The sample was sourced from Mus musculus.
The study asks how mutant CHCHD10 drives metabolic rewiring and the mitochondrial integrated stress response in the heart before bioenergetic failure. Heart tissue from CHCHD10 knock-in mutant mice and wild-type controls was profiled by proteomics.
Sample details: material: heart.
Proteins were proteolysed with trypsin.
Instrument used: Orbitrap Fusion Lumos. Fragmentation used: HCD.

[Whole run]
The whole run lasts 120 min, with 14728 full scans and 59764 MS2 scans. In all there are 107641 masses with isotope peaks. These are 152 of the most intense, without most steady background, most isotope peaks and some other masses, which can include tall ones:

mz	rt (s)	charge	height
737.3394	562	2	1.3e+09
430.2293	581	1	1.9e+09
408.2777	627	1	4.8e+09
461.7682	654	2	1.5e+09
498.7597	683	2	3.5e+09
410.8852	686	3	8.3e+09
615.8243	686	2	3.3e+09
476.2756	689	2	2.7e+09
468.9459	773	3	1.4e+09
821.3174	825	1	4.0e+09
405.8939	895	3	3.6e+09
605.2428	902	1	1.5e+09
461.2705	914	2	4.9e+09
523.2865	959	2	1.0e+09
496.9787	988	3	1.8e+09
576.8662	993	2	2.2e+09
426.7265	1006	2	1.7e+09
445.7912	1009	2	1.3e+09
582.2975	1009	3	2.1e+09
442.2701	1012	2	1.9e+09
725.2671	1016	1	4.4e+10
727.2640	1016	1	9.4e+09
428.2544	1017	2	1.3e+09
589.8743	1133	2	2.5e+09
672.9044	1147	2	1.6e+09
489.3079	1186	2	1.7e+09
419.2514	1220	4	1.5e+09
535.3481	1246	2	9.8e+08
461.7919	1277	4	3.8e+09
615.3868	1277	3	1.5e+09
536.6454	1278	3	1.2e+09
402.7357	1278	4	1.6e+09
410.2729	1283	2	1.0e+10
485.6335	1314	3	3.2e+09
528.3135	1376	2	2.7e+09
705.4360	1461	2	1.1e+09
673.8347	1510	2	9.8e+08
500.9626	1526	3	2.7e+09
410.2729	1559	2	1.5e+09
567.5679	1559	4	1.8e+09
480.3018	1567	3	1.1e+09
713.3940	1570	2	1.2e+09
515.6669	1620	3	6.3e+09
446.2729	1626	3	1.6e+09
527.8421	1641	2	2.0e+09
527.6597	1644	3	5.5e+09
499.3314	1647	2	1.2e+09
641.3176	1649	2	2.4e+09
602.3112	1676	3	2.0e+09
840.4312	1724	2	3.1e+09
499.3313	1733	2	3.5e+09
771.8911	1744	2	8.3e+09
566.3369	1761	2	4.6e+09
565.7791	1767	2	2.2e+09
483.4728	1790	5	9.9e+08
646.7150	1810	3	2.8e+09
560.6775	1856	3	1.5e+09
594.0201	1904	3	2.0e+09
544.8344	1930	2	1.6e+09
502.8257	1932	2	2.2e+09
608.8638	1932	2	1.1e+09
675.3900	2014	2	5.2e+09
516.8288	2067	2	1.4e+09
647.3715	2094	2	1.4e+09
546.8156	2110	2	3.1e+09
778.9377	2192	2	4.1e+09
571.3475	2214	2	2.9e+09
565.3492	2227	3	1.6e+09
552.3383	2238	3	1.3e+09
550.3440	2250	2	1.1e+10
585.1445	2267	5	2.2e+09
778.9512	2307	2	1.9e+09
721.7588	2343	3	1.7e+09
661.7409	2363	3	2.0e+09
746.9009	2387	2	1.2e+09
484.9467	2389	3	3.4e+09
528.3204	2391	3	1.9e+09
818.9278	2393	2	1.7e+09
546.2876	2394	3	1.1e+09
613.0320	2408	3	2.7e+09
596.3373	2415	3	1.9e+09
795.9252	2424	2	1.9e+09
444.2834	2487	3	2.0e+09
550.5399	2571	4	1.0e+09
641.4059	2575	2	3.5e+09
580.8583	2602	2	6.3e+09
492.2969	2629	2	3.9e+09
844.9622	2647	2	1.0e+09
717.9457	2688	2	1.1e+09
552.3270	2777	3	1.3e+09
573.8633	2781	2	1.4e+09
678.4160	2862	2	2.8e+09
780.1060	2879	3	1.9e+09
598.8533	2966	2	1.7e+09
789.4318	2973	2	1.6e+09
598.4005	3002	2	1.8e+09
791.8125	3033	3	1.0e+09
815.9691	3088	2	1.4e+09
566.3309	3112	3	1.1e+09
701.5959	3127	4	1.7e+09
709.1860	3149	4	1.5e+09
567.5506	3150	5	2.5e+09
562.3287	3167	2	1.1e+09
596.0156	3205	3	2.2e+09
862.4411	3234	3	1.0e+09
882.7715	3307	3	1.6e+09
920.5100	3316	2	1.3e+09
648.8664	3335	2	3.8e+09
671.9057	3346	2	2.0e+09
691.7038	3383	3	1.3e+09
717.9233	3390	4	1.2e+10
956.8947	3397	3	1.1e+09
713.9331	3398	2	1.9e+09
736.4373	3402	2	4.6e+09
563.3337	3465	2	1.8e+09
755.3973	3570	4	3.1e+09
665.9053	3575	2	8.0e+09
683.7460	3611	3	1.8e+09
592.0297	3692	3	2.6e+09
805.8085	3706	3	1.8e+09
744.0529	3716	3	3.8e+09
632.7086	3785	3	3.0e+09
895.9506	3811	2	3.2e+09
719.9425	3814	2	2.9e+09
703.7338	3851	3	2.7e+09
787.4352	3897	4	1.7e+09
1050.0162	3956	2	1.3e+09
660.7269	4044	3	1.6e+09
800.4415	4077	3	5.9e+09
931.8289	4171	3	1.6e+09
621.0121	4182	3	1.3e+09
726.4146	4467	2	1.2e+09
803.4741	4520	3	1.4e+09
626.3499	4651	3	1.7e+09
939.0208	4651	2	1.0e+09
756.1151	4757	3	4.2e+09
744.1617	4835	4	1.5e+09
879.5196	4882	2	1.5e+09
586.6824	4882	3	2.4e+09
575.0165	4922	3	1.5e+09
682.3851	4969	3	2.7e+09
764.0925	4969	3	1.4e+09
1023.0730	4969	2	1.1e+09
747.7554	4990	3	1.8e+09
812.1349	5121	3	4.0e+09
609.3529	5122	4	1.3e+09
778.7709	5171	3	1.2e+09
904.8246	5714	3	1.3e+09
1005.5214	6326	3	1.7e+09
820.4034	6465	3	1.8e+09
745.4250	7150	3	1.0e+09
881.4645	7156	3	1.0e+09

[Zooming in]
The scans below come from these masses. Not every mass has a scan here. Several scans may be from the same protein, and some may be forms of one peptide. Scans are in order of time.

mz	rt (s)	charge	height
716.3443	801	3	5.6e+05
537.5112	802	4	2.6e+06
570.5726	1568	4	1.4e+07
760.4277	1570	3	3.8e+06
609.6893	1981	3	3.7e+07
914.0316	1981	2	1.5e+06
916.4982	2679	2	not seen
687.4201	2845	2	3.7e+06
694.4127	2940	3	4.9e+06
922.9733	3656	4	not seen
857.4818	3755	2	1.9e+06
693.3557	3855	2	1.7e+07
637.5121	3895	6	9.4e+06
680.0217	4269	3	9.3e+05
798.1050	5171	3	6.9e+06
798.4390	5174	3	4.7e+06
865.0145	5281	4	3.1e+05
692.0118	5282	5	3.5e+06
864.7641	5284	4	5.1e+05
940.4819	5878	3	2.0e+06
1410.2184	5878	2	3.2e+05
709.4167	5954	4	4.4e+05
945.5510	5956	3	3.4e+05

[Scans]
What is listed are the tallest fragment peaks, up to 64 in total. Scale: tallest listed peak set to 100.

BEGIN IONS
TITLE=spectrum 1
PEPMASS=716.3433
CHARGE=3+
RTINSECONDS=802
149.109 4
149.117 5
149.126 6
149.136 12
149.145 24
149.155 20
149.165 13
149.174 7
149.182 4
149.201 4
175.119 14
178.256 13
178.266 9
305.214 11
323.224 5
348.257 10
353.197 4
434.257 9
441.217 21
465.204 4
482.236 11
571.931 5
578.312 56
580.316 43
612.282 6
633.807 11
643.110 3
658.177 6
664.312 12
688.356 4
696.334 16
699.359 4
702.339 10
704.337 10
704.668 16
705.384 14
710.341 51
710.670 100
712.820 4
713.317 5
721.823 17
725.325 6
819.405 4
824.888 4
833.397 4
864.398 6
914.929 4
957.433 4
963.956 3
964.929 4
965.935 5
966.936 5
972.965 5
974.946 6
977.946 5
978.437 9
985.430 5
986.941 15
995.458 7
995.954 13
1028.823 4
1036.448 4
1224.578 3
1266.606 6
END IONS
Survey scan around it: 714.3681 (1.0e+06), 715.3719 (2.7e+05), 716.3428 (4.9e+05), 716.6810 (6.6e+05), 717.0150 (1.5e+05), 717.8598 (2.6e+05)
Peptide candidates:
  [TMTpro]-ERDQGGFGDRNEYGSR (confidence 0.90)
From: Far upstream element-binding protein 2 (Khsrp, Q3U0V1)
Labelled peaks:
175.119	y1
305.214	intact tag
353.197	b3^2
434.257	b1
441.217	y7^2
465.204	y4-NH3
482.236	y4
571.931	y15^3
633.807	b9^2
688.356	b3-NH3
705.384	b3
710.341	parent-H2O^3
710.670	parent-NH3^3
712.820	y13-H2O^2
713.317	y13-NH3^2
721.823	y13^2
725.325	y6
824.888	b12-NH3^2
833.397	b12^2
864.398	y7-NH3
914.929	b13^2
977.946	b15-H2O^2
978.437	y8-H2O
1036.448	y9-NH3
1266.606	b9

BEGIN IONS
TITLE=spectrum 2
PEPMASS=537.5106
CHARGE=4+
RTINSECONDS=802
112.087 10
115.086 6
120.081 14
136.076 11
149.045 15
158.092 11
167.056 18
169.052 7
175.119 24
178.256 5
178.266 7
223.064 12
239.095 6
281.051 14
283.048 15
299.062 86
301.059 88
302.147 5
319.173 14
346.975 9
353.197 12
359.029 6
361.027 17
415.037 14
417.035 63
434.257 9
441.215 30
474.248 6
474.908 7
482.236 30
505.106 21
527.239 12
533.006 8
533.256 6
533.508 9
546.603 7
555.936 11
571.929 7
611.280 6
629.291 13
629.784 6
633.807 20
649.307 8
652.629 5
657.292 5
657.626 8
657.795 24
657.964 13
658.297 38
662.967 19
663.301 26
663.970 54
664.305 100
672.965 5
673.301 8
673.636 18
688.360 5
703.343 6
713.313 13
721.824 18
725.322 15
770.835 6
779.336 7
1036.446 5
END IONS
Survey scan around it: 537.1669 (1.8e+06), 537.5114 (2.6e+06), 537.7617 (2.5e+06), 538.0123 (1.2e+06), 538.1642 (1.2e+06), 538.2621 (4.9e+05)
The same neutral mass as scan 1, at another charge and at about the same time. Shared peaks include that scan's b3^2, b9^2, y1, y4, y6, y7^2, y13^2 and y15^3.
Peptide candidates:
  [TMTpro]-ERDQGGFGDRNEYGSR (confidence 0.99)
From: Far upstream element-binding protein 2 (Khsrp, Q3U0V1)
Labelled peaks:
112.087	immonium R-NH3
120.081	immonium F
136.076	immonium Y
158.092	y1-NH3
175.119	y1
302.147	y3-NH3
319.173	y3
353.197	b3^2
434.257	b1
441.215	y7^2
474.248	b6^2
474.908	b10^3
482.236	y4
527.239	y9^2
533.006	parent-H2O^4
533.256	parent-NH3^4
533.508	parent-NH3^4 13C
555.936	b12^3
571.929	y15^3
611.280	y5
629.291	y11^2
633.807	b9^2
657.795	y12^2
658.297	y12^2 13C
688.360	b3-NH3
703.343	b10-NH3^2
713.313	y13-NH3^2
721.824	y13^2
725.322	y6
779.336	y14^2
1036.446	y9-NH3

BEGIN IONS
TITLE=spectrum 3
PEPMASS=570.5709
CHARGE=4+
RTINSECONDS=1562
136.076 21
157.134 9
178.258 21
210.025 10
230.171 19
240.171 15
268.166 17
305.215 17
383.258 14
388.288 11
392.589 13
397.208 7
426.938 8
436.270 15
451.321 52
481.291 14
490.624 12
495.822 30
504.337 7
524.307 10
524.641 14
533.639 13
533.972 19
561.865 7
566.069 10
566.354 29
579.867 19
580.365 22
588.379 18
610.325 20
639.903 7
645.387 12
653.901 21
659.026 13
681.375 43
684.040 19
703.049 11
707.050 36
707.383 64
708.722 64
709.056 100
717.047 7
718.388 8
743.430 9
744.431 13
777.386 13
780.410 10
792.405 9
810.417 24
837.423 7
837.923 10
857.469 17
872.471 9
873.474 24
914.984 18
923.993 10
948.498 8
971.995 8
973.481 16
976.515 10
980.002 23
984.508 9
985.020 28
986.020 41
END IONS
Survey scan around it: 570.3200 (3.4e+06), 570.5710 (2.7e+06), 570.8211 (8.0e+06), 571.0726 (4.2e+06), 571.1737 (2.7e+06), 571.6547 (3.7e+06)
Peptide candidates:
  [TMTpro]-RK[TMTpro]NPAMYEN[Deamidated]DK[TMTpro] (confidence 0.99)
From: Cytochrome b-c1 complex subunit 8 (Uqcrq, Q9CQ69)
Labelled peaks:
136.076	immonium Y
305.215	intact tag
392.589	b5^3
436.270	b6^3
451.321	y1
490.624	b7^3
495.822	b3-NH3^2
504.337	b3^2
533.639	b8^3
533.972	b8^3 13C
566.069	parent-H2O^4
566.354	y2
579.867	b5-NH3^2
580.365	b5-NH3^2 13C
588.379	b5^2
610.325	b10^3
645.387	b6-NH3^2
653.901	b6^2
681.375	y3
792.405	y4-H2O
810.417	y4
857.469	b9^2
914.984	b10^2
973.481	y5

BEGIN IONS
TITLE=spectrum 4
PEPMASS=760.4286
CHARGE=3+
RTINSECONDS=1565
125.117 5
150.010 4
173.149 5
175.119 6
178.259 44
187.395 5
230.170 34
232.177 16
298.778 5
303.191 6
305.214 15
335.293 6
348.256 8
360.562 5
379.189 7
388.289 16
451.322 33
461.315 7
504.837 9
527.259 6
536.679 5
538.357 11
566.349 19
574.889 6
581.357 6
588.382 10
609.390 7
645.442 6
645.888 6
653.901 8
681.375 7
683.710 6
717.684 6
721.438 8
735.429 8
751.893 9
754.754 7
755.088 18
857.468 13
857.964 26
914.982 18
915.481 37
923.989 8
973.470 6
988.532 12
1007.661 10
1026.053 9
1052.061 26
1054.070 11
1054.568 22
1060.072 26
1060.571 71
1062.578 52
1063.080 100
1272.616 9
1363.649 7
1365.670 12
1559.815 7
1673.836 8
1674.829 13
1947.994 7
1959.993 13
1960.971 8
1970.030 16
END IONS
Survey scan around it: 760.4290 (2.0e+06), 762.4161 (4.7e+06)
The same neutral mass as scan 3, in a different charge state and at about the same time. The peaks in common include scan 3's b5^2, b6^2, b9^2, b10^2, y1, y2 and y3.
Peptide candidates:
  [TMTpro]-RK[TMTpro]NPAMYEN[Deamidated]DK[TMTpro] (confidence 0.99)
From: Cytochrome b-c1 complex subunit 8 (Uqcrq, Q9CQ69)
Labelled peaks:
305.214	intact tag
451.322	y1
461.315	b1
566.349	y2
588.382	b5^2
653.901	b6^2
681.375	y3
735.429	b7^2
754.754	parent-NH3^3
755.088	parent-NH3^3 13C
857.468	b9^2
857.964	b9^2 13C
914.982	b10^2
915.481	b10^2 13C
1007.661	b3
1272.616	y8

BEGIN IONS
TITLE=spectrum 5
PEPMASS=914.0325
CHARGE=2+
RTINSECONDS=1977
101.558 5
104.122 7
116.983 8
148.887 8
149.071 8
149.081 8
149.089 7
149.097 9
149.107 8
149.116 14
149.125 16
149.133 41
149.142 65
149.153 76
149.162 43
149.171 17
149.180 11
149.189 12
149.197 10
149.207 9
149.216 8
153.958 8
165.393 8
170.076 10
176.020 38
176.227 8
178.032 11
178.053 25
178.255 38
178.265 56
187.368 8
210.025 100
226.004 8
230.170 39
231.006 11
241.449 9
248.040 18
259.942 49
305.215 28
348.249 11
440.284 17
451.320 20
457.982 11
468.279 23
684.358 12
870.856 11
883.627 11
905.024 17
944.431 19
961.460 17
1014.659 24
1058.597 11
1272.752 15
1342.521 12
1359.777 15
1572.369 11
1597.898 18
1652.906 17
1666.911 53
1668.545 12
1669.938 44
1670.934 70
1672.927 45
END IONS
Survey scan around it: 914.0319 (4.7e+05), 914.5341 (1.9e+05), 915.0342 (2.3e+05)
Peptide candidates:
  [TMTpro]-YSEEMK[TMTpro]K[TMTpro] (confidence 0.90)
From: Transcriptional activator protein Pur-alpha (Pura, P42669)
Labelled peaks:
305.215	intact tag
440.284	a1
451.320	y1
468.279	b1
684.358	b3
883.627	y2
905.024	parent-H2O^2
944.431	b5
1014.659	y3
1272.752	y5
1359.777	y6

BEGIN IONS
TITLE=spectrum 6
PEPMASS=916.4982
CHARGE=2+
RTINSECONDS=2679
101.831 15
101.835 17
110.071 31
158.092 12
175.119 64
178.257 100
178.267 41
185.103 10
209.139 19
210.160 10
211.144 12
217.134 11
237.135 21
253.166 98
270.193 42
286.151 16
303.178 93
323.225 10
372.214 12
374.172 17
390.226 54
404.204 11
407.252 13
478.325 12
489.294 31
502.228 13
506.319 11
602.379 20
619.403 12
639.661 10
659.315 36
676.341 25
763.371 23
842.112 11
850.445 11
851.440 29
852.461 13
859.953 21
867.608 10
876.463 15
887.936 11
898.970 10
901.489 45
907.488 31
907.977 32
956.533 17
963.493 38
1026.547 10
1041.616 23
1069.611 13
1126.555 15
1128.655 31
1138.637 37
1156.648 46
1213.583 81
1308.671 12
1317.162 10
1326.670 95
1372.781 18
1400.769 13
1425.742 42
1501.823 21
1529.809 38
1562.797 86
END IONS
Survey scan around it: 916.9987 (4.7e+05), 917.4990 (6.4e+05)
Peptide candidates:
  IRHVISYSLSPFEQR (confidence 0.99)
From: Cytochrome b-c1 complex subunit 8 (Uqcrq, Q9CQ69)
Labelled peaks:
110.071	immonium H
158.092	y1-NH3
175.119	y1
209.139	int(HV-CO)
237.135	int(HV)
253.166	b2-NH3
270.193	b2
286.151	y2-NH3
303.178	y2
374.172	int(PFE)
390.226	b3-NH3
407.252	b3
478.325	a4
489.294	b4-NH3
502.228	int(PFEQ)
506.319	b4
602.379	b5-NH3
619.403	b5
659.315	y5-NH3
676.341	y5
763.371	y6
851.440	y14-NH3^2
859.953	y14^2
876.463	y7
907.488	parent-H2O^2
907.977	parent-NH3^2
956.533	b8
963.493	y8
1041.616	a9
1069.611	b9
1126.555	y9
1128.655	a10
1138.637	b10-H2O
1156.648	b10
1213.583	y10
1308.671	y11-H2O
1326.670	y11
1372.781	a12
1400.769	b12
1425.742	y12
1501.823	a13
1529.809	b13
1562.797	y13

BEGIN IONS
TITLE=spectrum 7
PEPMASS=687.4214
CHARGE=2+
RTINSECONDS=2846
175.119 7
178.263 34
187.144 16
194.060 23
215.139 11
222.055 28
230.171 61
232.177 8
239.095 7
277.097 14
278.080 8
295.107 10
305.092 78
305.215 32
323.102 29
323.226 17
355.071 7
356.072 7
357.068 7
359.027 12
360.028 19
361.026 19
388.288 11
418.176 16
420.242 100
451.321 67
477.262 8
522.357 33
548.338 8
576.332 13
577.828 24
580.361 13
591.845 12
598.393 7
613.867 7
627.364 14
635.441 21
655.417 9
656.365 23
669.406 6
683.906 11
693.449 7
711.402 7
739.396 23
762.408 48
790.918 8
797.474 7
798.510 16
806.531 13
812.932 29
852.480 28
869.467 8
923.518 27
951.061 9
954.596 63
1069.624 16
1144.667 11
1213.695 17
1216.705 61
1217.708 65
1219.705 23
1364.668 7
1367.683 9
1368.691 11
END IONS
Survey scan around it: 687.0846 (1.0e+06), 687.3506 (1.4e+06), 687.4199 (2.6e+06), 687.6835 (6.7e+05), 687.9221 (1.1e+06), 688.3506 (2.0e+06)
Peptide candidates:
  [TMTpro]-N[Deamidated]GVYLAK[TMTpro] (confidence 0.99)
From: Ras GTPase-activating-like protein IQGAP1 (Iqgap1, Q9JKF1) (or a close relative)
Labelled peaks:
305.215	intact tag
420.242	b1
451.321	y1
477.262	b2
522.357	y2
548.338	a3
576.332	b3
635.441	y3
711.402	a4
739.396	b4
798.510	y4
852.480	b5
923.518	b6
954.596	y6

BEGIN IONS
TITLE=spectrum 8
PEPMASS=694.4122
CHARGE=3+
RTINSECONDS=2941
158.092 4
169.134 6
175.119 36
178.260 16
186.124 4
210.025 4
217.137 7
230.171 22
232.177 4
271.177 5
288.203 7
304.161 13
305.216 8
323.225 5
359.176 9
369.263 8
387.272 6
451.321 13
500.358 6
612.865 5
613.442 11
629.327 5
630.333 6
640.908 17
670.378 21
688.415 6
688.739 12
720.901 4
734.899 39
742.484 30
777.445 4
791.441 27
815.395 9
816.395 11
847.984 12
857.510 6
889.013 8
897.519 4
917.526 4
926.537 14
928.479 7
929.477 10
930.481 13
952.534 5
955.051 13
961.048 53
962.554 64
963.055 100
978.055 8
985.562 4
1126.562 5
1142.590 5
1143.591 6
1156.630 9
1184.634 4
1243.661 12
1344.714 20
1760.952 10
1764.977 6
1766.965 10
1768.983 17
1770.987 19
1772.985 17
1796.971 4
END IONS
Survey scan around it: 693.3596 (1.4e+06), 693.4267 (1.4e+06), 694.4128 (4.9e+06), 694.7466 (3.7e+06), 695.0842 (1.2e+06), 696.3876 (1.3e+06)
Peptide candidates:
  [TMTpro]-K[TMTpro]TSGNQDEILVIR (confidence 0.99)
From: Dynamin-1 (Dnm1, P39053)
Labelled peaks:
158.092	y1-NH3
175.119	y1
271.177	y2-NH3
288.203	y2
305.216	intact tag
369.263	b1^2
387.272	y3
500.358	y4
612.865	b6^2
613.442	y5
670.378	b7^2
688.415	parent-H2O^3
688.739	parent-NH3^3
734.899	b8^2
742.484	y6
791.441	b9^2
847.984	b10^2
857.510	y7
897.519	b11^2
985.562	y8
1156.630	y10
1243.661	y11
1344.714	y12

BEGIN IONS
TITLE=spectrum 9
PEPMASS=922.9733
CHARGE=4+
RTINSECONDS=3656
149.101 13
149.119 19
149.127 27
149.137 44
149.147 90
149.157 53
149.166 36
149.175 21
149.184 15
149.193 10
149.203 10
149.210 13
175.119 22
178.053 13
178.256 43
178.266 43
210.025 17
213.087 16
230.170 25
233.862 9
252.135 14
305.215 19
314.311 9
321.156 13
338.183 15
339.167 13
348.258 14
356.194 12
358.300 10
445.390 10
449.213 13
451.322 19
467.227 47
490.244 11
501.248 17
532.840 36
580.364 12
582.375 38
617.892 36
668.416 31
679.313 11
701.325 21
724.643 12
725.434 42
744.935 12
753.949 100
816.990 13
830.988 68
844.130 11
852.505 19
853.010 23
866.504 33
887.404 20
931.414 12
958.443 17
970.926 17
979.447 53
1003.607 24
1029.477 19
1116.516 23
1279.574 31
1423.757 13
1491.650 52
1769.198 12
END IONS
Peptide candidates:
  [TMTpro]-K[TMTpro]QAQVATGGGPGAPPGSQPDYSAAWAEYYR (confidence 0.99)
From: Far upstream element-binding protein 2 (Khsrp, Q3U0V1)
Labelled peaks:
175.119	y1
213.087	int(PD)
252.135	int(PPG)
305.215	intact tag
321.156	y2-NH3
338.183	y2
339.167	int(PPGS)
467.227	int(PPGSQ)
501.248	y3
532.840	b4^2
582.375	b5^2
617.892	b6^2
668.416	b7^2
701.325	y5
725.434	b9^2
744.935	b10-H2O^2
753.949	b10^2
830.988	b12^2
866.504	b13^2
887.404	y6
958.443	y7
970.926	y17-NH3^2
979.447	y17^2
1029.477	y8
1116.516	y9
1279.574	y10
1491.650	y12

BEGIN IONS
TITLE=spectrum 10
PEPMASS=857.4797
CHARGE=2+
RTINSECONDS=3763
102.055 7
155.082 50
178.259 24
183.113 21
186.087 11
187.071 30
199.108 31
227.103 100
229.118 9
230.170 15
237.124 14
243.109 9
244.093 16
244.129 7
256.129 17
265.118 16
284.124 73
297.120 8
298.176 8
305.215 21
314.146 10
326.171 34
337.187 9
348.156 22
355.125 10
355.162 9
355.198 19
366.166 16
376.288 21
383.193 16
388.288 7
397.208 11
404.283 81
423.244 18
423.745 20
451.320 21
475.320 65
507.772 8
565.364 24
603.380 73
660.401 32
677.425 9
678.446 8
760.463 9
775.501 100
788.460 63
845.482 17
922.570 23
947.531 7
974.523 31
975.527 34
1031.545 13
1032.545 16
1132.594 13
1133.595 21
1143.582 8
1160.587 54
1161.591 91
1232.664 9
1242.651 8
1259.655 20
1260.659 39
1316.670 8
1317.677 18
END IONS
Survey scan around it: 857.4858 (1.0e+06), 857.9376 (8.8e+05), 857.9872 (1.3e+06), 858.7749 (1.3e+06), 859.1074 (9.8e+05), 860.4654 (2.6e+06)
Peptide candidates:
  TYTIANQFPLNK[TMTpro] (confidence 0.90)
From: Phenylalanine--tRNA ligase beta subunit (Farsb, Q9WUA2)
Labelled peaks:
237.124	a2
265.118	b2
305.215	intact tag
348.156	b3-H2O
366.166	b3
451.320	y1
565.364	y2
678.446	y3
775.501	y4
922.570	y5

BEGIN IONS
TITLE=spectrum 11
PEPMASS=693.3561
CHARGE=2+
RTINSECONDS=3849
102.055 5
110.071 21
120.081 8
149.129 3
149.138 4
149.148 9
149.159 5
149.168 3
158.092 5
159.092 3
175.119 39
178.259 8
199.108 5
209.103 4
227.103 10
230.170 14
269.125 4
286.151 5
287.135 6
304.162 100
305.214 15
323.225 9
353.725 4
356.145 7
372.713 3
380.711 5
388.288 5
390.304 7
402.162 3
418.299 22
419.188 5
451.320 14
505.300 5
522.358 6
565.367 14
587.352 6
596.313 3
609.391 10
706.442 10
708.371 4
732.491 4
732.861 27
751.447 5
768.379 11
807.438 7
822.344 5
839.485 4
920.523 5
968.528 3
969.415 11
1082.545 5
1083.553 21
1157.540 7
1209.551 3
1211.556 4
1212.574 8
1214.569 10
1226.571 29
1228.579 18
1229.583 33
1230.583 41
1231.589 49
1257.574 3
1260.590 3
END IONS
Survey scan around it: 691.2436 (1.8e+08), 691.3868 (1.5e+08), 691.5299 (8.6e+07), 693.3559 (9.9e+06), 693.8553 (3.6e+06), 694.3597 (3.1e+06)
Peptide candidates:
  [TMTpro]-LFWSEDER (confidence 0.99)
From: Phenylalanine--tRNA ligase, mitochondrial (Fars2, Q99M01)
Labelled peaks:
102.055	immonium E
120.081	immonium F
158.092	y1-NH3
159.092	immonium W
175.119	y1
286.151	y2-H2O
287.135	y2-NH3
304.162	y2
305.214	intact tag
390.304	a1
402.162	y3-NH3
418.299	b1
419.188	y3
565.367	b2
751.447	b3
1082.545	b6

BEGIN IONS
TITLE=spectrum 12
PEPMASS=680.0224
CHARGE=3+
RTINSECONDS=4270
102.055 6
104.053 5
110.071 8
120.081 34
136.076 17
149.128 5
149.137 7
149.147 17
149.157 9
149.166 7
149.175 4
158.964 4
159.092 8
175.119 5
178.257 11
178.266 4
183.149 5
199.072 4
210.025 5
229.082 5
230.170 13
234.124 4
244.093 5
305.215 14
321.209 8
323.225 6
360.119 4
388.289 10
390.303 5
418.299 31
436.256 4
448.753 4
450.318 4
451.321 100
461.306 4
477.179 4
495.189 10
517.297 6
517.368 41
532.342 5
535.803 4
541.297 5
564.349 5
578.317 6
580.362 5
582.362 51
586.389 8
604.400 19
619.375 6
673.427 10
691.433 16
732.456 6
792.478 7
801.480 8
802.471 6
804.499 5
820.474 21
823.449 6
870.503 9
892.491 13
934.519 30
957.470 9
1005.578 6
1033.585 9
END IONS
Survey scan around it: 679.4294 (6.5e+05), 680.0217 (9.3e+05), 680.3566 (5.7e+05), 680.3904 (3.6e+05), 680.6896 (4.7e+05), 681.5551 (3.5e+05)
Peptide candidates: no confident match

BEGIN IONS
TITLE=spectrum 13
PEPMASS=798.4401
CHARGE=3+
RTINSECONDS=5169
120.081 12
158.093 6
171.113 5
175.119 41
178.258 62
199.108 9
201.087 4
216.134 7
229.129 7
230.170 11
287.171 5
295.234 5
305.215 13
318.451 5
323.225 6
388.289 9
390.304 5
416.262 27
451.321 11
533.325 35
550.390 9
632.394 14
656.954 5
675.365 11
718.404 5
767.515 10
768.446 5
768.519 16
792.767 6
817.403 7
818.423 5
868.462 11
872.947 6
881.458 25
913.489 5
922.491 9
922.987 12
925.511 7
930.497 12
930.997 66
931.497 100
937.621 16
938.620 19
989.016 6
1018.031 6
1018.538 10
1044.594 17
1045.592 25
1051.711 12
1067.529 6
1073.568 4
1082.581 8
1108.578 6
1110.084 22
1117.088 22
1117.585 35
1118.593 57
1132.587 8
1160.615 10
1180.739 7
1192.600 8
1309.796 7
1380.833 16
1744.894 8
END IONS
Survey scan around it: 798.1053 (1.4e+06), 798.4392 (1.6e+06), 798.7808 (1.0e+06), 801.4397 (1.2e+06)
Peptide candidates:
  [TMTpro]-IDVPAN[Deamidated]RYDLLC[Carbamidomethyl]LEGLAR (confidence 0.85)
  [TMTpro]-IDVPANRYDLLC[Carbamidomethyl]LEGLAR picked at isotope +1 (confidence 0.05)
A deamidated peptide is hard to tell from a heavier isotope of the unmodified one.
From: Phenylalanine--tRNA ligase beta subunit (Farsb, Q9WUA2)
Labelled peaks (top candidate):
158.093	y1-NH3
171.113	int(GL)
175.119	y1
229.129	y2-NH3
305.215	intact tag
390.304	a1
416.262	y4
533.325	b2
632.394	b3
675.365	b9^2
792.767	parent-NH3^3
818.423	y7
868.462	b12^2
872.947	y15-NH3^2
881.458	y15^2
913.489	y8-H2O
930.997	y16^2
931.497	y8
1018.031	b15^2
1018.538	b15^2 13C
1044.594	y9
1110.084	b17^2
1744.894	y15-NH3

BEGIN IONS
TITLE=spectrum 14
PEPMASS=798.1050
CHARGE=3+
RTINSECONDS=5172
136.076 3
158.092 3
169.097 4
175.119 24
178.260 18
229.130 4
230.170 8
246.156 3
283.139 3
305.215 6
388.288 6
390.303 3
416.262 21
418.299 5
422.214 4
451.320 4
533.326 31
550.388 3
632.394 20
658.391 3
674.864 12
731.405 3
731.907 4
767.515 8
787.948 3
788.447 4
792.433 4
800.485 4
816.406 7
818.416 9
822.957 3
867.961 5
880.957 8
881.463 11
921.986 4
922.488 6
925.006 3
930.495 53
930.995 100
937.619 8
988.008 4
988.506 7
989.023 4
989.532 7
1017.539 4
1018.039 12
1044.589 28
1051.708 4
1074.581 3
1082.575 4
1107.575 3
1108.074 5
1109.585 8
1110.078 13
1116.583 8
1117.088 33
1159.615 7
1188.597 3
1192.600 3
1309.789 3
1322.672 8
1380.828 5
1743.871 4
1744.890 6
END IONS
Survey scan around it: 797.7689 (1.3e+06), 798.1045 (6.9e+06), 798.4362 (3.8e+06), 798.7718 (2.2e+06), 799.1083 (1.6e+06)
Compared with scan 13, the neutral mass is about 1.01 Da lighter. The peaks in common include that scan's b2, b3, y1, y4, y7 and y9. Moved by the same mass, divided by the ion's charge: scan 13's b9^2 to 674.864, b12^2 to 867.961, b15^2 to 1017.539, y15^2 to 880.957, y16^2 to 930.495.
Peptide candidates:
  [TMTpro]-IDVPANRYDLLC[Carbamidomethyl]LEGLAR (confidence 0.99)
From: Phenylalanine--tRNA ligase beta subunit (Farsb, Q9WUA2)
Labelled peaks:
136.076	immonium Y
158.092	y1-NH3
169.097	int(PA)
175.119	y1
229.130	y2-NH3
246.156	y2
283.139	int(PAN)
305.215	intact tag
390.303	a1
416.262	y4
418.299	b1
533.326	b2
632.394	b3
658.391	y6
674.864	b9^2
731.405	b10^2
731.907	b10^2 13C
787.948	b11^2
788.447	b11^2 13C
792.433	parent-NH3^3
800.485	b5
818.416	y7
867.961	b12^2
880.957	y15^2
881.463	y15^2 13C
921.986	y16-NH3^2
922.488	y16-NH3^2 13C
930.495	y16^2
930.995	y16^2 13C
988.008	y17^2
988.506	y17^2 13C
989.023	b14^2
989.532	b14^2 13C
1017.539	b15^2
1044.589	y9
1159.615	y10
1322.672	y11
1743.871	y15-NH3

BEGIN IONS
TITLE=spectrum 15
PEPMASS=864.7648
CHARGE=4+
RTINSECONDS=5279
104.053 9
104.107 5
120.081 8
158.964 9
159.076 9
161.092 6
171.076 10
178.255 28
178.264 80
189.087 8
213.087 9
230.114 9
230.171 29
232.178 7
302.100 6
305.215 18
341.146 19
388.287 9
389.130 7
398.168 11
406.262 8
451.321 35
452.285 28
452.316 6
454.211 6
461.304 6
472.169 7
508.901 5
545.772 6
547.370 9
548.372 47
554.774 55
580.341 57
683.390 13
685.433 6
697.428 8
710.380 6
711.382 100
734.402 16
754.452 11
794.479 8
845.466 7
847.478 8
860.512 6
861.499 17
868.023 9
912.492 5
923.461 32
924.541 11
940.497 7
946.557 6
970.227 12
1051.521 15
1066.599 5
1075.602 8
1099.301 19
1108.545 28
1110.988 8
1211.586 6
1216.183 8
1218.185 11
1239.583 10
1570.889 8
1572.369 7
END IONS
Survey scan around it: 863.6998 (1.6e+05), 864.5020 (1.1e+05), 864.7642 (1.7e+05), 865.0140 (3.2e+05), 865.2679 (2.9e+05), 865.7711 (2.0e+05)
Peptide candidates:
  [TMTpro]-TVGGDLVEK[TMTpro]VDLIDK[TMTpro]FEHPK[TMTpro] (confidence 0.99)
From: Phenylalanine--tRNA ligase, mitochondrial (Fars2, Q99M01)
Labelled peaks:
120.081	immonium F
305.215	intact tag
406.262	b1
451.321	y1
548.372	y2
685.433	y3
697.428	y6^2
734.402	b5
754.452	b9^2
794.479	y12^3
847.478	b6
860.512	parent-NH3^4
861.499	b11^2
868.023	y9^2
924.541	b17^3
946.557	b7
970.227	b18^3
1075.602	b8

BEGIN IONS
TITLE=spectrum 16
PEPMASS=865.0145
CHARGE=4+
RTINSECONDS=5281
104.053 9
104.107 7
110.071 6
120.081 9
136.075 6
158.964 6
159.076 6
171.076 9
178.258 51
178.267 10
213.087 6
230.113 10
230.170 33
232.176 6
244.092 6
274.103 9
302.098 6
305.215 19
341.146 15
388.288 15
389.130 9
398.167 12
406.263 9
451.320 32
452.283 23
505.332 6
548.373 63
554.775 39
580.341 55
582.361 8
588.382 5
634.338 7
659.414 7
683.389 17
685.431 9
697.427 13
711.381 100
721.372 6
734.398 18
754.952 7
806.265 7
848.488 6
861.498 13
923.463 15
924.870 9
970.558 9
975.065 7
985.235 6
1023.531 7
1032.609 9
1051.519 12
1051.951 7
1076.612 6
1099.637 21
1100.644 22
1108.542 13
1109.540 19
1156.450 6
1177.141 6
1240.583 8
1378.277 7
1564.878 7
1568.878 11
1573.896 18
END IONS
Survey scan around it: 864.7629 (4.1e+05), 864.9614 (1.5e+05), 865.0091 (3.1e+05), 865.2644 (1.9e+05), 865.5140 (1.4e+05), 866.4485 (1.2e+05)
Peptide candidates:
  [TMTpro]-TVGGDLVEK[TMTpro]VDLIDK[TMTpro]FEHPK[TMTpro] picked at isotope +1 (confidence 0.99)
From: Phenylalanine--tRNA ligase, mitochondrial (Fars2, Q99M01)
Labelled peaks:
110.071	immonium H
120.081	immonium F
305.215	intact tag
406.263	b1
451.320	y1
505.332	b2
548.373	y2
685.431	y3
697.427	y6^2
734.398	b5
861.498	b11^2
975.065	y11^2

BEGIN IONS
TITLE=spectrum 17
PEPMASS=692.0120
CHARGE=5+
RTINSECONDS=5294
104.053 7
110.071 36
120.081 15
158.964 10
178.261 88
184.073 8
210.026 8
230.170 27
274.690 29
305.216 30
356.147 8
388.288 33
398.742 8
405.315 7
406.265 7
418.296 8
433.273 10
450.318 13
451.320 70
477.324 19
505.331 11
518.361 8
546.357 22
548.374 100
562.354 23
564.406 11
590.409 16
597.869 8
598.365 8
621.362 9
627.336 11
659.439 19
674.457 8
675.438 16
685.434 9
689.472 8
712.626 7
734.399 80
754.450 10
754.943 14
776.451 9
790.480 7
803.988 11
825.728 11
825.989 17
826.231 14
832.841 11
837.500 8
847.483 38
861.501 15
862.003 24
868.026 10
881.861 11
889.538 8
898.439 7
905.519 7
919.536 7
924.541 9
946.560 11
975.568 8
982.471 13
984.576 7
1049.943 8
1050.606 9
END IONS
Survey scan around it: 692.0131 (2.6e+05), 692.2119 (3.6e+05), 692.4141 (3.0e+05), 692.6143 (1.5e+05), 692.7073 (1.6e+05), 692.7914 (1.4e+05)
The same neutral mass as scan 15, at another charge and at about the same time. The peaks in common include that scan's b7, b9^2, b11^2, b17^3, y1, y2, y3 and y9^2.
Peptide candidates:
  [TMTpro]-TVGGDLVEK[TMTpro]VDLIDK[TMTpro]FEHPK[TMTpro] (confidence 0.99)
From: Phenylalanine--tRNA ligase, mitochondrial (Fars2, Q99M01)
Labelled peaks:
110.071	immonium H
120.081	immonium F
274.690	y2^2
305.216	intact tag
406.265	b1
451.320	y1
505.331	b2
548.374	y2
562.354	b3
685.434	y3
734.399	b5
754.450	b9^2
754.943	y7^2
776.451	int(EK[TMTpro]VD)
803.988	b10^2
837.500	y13^3
847.483	b6
861.501	b11^2
862.003	b11^2 13C
868.026	y9^2
924.541	b17^3
946.560	b7
984.576	y18^3

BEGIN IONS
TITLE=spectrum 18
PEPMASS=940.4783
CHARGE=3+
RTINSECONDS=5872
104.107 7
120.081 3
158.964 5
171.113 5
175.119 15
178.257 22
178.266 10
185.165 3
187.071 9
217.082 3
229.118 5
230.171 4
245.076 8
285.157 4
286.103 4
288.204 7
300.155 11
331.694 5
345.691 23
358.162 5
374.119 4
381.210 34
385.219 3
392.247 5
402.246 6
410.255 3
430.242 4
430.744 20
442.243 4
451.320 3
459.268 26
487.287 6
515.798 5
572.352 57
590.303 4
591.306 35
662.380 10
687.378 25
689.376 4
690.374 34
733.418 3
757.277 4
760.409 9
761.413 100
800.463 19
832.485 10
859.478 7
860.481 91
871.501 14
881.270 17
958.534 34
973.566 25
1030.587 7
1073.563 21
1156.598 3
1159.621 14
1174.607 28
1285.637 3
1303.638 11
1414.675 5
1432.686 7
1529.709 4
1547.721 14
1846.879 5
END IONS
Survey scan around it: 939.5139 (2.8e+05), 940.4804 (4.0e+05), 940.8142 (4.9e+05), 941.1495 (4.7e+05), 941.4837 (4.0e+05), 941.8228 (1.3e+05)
Peptide candidates:
  [TMTpro]-GDNVAVIGEIDEETDSALDLGNIR (confidence 0.99)
From: U6 snRNA-associated Sm-like protein LSm8 (Lsm8, Q6ZWM4)
Labelled peaks:
171.113	int(VA)
175.119	y1
187.071	int(GE)
217.082	int(TD)
229.118	int(ID)
245.076	int(DE)
285.157	int(NVA)
288.204	y2
300.155	int(IGE)
358.162	int(EID)
374.119	int(DEE)
385.219	y3-NH3
402.246	y3
442.243	y4-NH3
459.268	y4
572.352	y5
591.306	b3
662.380	a4
687.378	y6
690.374	b4
733.418	a5
761.413	b5
800.463	y7
832.485	a6
860.481	b6
871.501	y8
958.534	y9
973.566	b7
1030.587	b8
1073.563	y10
1156.598	y11-H2O
1159.621	b9
1174.607	y11
1285.637	y12-H2O
1414.675	y13-H2O
1432.686	y13
1529.709	y14-H2O
1547.721	y14
1846.879	y17

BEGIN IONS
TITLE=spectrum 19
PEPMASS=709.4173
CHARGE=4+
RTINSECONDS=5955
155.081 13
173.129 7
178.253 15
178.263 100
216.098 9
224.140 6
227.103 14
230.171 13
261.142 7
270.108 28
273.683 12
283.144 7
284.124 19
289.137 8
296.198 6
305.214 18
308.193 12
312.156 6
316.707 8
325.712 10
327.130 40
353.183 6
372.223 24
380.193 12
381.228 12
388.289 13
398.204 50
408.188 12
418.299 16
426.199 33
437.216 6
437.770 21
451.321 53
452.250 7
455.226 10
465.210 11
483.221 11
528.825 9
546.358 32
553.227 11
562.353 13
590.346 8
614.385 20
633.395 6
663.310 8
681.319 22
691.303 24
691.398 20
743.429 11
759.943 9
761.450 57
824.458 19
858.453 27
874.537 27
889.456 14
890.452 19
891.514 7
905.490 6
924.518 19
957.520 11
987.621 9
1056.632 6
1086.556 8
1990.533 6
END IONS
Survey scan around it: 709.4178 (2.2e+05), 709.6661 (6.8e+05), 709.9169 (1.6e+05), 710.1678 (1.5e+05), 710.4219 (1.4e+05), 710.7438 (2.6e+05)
Peptide candidates:
  [TMTpro]-LQSQLLSIEK[TMTpro]EVDEYK[TMTpro] (confidence 0.99)
From: Dynamin-1 (Dnm1, P39053)
Labelled peaks:
305.214	intact tag
372.223	y3^2
418.299	b1
451.321	y1
546.358	b2
614.385	y2
633.395	b3
691.398	int(EK[TMTpro]E)
743.429	y3
759.943	y7^2
761.450	b4
824.458	y8^2
858.453	y4
874.537	b5
924.518	y10^2
957.520	y5
987.621	b6
1056.632	b7-H2O
1086.556	y6

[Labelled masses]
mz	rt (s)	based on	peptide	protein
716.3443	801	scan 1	[TMTpro]-ERDQGGFGDRNEYGSR	Khsrp
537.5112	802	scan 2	[TMTpro]-ERDQGGFGDRNEYGSR	Khsrp
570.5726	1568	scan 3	[TMTpro]-RK[TMTpro]NPAMYEN[Deamidated]DK[TMTpro]	Uqcrq
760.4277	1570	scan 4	[TMTpro]-RK[TMTpro]NPAMYEN[Deamidated]DK[TMTpro]	Uqcrq
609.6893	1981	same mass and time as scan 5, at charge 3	[TMTpro]-YSEEMK[TMTpro]K[TMTpro]	Pura
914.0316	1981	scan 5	[TMTpro]-YSEEMK[TMTpro]K[TMTpro]	Pura
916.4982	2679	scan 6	IRHVISYSLSPFEQR	Uqcrq
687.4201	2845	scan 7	[TMTpro]-N[Deamidated]GVYLAK[TMTpro]	Iqgap1 (or a close relative)
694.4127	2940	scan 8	[TMTpro]-K[TMTpro]TSGNQDEILVIR	Dnm1
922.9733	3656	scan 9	[TMTpro]-K[TMTpro]QAQVATGGGPGAPPGSQPDYSAAWAEYYR	Khsrp
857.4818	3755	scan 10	TYTIANQFPLNK[TMTpro]	Farsb
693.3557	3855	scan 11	[TMTpro]-LFWSEDER	Fars2
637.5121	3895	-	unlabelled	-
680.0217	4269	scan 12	unlabelled	-
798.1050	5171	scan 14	[TMTpro]-IDVPANRYDLLC[Carbamidomethyl]LEGLAR	Farsb
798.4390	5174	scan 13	[TMTpro]-IDVPAN[Deamidated]RYDLLC[Carbamidomethyl]LEGLAR	Farsb
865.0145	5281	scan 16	[TMTpro]-TVGGDLVEK[TMTpro]VDLIDK[TMTpro]FEHPK[TMTpro] picked at isotope +1	Fars2
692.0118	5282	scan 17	[TMTpro]-TVGGDLVEK[TMTpro]VDLIDK[TMTpro]FEHPK[TMTpro]	Fars2
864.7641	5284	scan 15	[TMTpro]-TVGGDLVEK[TMTpro]VDLIDK[TMTpro]FEHPK[TMTpro]	Fars2
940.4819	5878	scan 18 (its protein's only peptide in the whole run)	[TMTpro]-GDNVAVIGEIDEETDSALDLGNIR	Lsm8 (rests on one peptide)
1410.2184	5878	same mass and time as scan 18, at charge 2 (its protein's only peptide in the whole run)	[TMTpro]-GDNVAVIGEIDEETDSALDLGNIR	Lsm8 (rests on one peptide)
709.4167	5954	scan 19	[TMTpro]-LQSQLLSIEK[TMTpro]EVDEYK[TMTpro]	Dnm1
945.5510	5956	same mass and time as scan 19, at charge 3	[TMTpro]-LQSQLLSIEK[TMTpro]EVDEYK[TMTpro]	Dnm1

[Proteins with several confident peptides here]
- Scans 1, 2 and 9: 2 peptides of Far upstream element-binding protein 2 (Khsrp, Q3U0V1). These scans cover residues 306-321 and 655-684 of its 748 residues.
- Scans 3, 4 and 6: 2 peptides of Cytochrome b-c1 complex subunit 8 (Uqcrq, Q9CQ69). These scans cover residues 11-25 and 72-82 of its 82 residues.
- Scans 8 and 19: 2 peptides of Dynamin-1 (Dnm1, P39053). These scans cover residues 300-315 and 510-522 of its 867 residues.
- Scans 10, 13 and 14: 2 peptides of Phenylalanine--tRNA ligase beta subunit (Farsb, Q9WUA2). These scans cover residues 65-82 and 384-395 of its 589 residues.
- Scans 11, 15, 16 and 17: 2 peptides of Phenylalanine--tRNA ligase, mitochondrial (Fars2, Q99M01). These scans cover residues 331-338 and 387-406 of its 451 residues.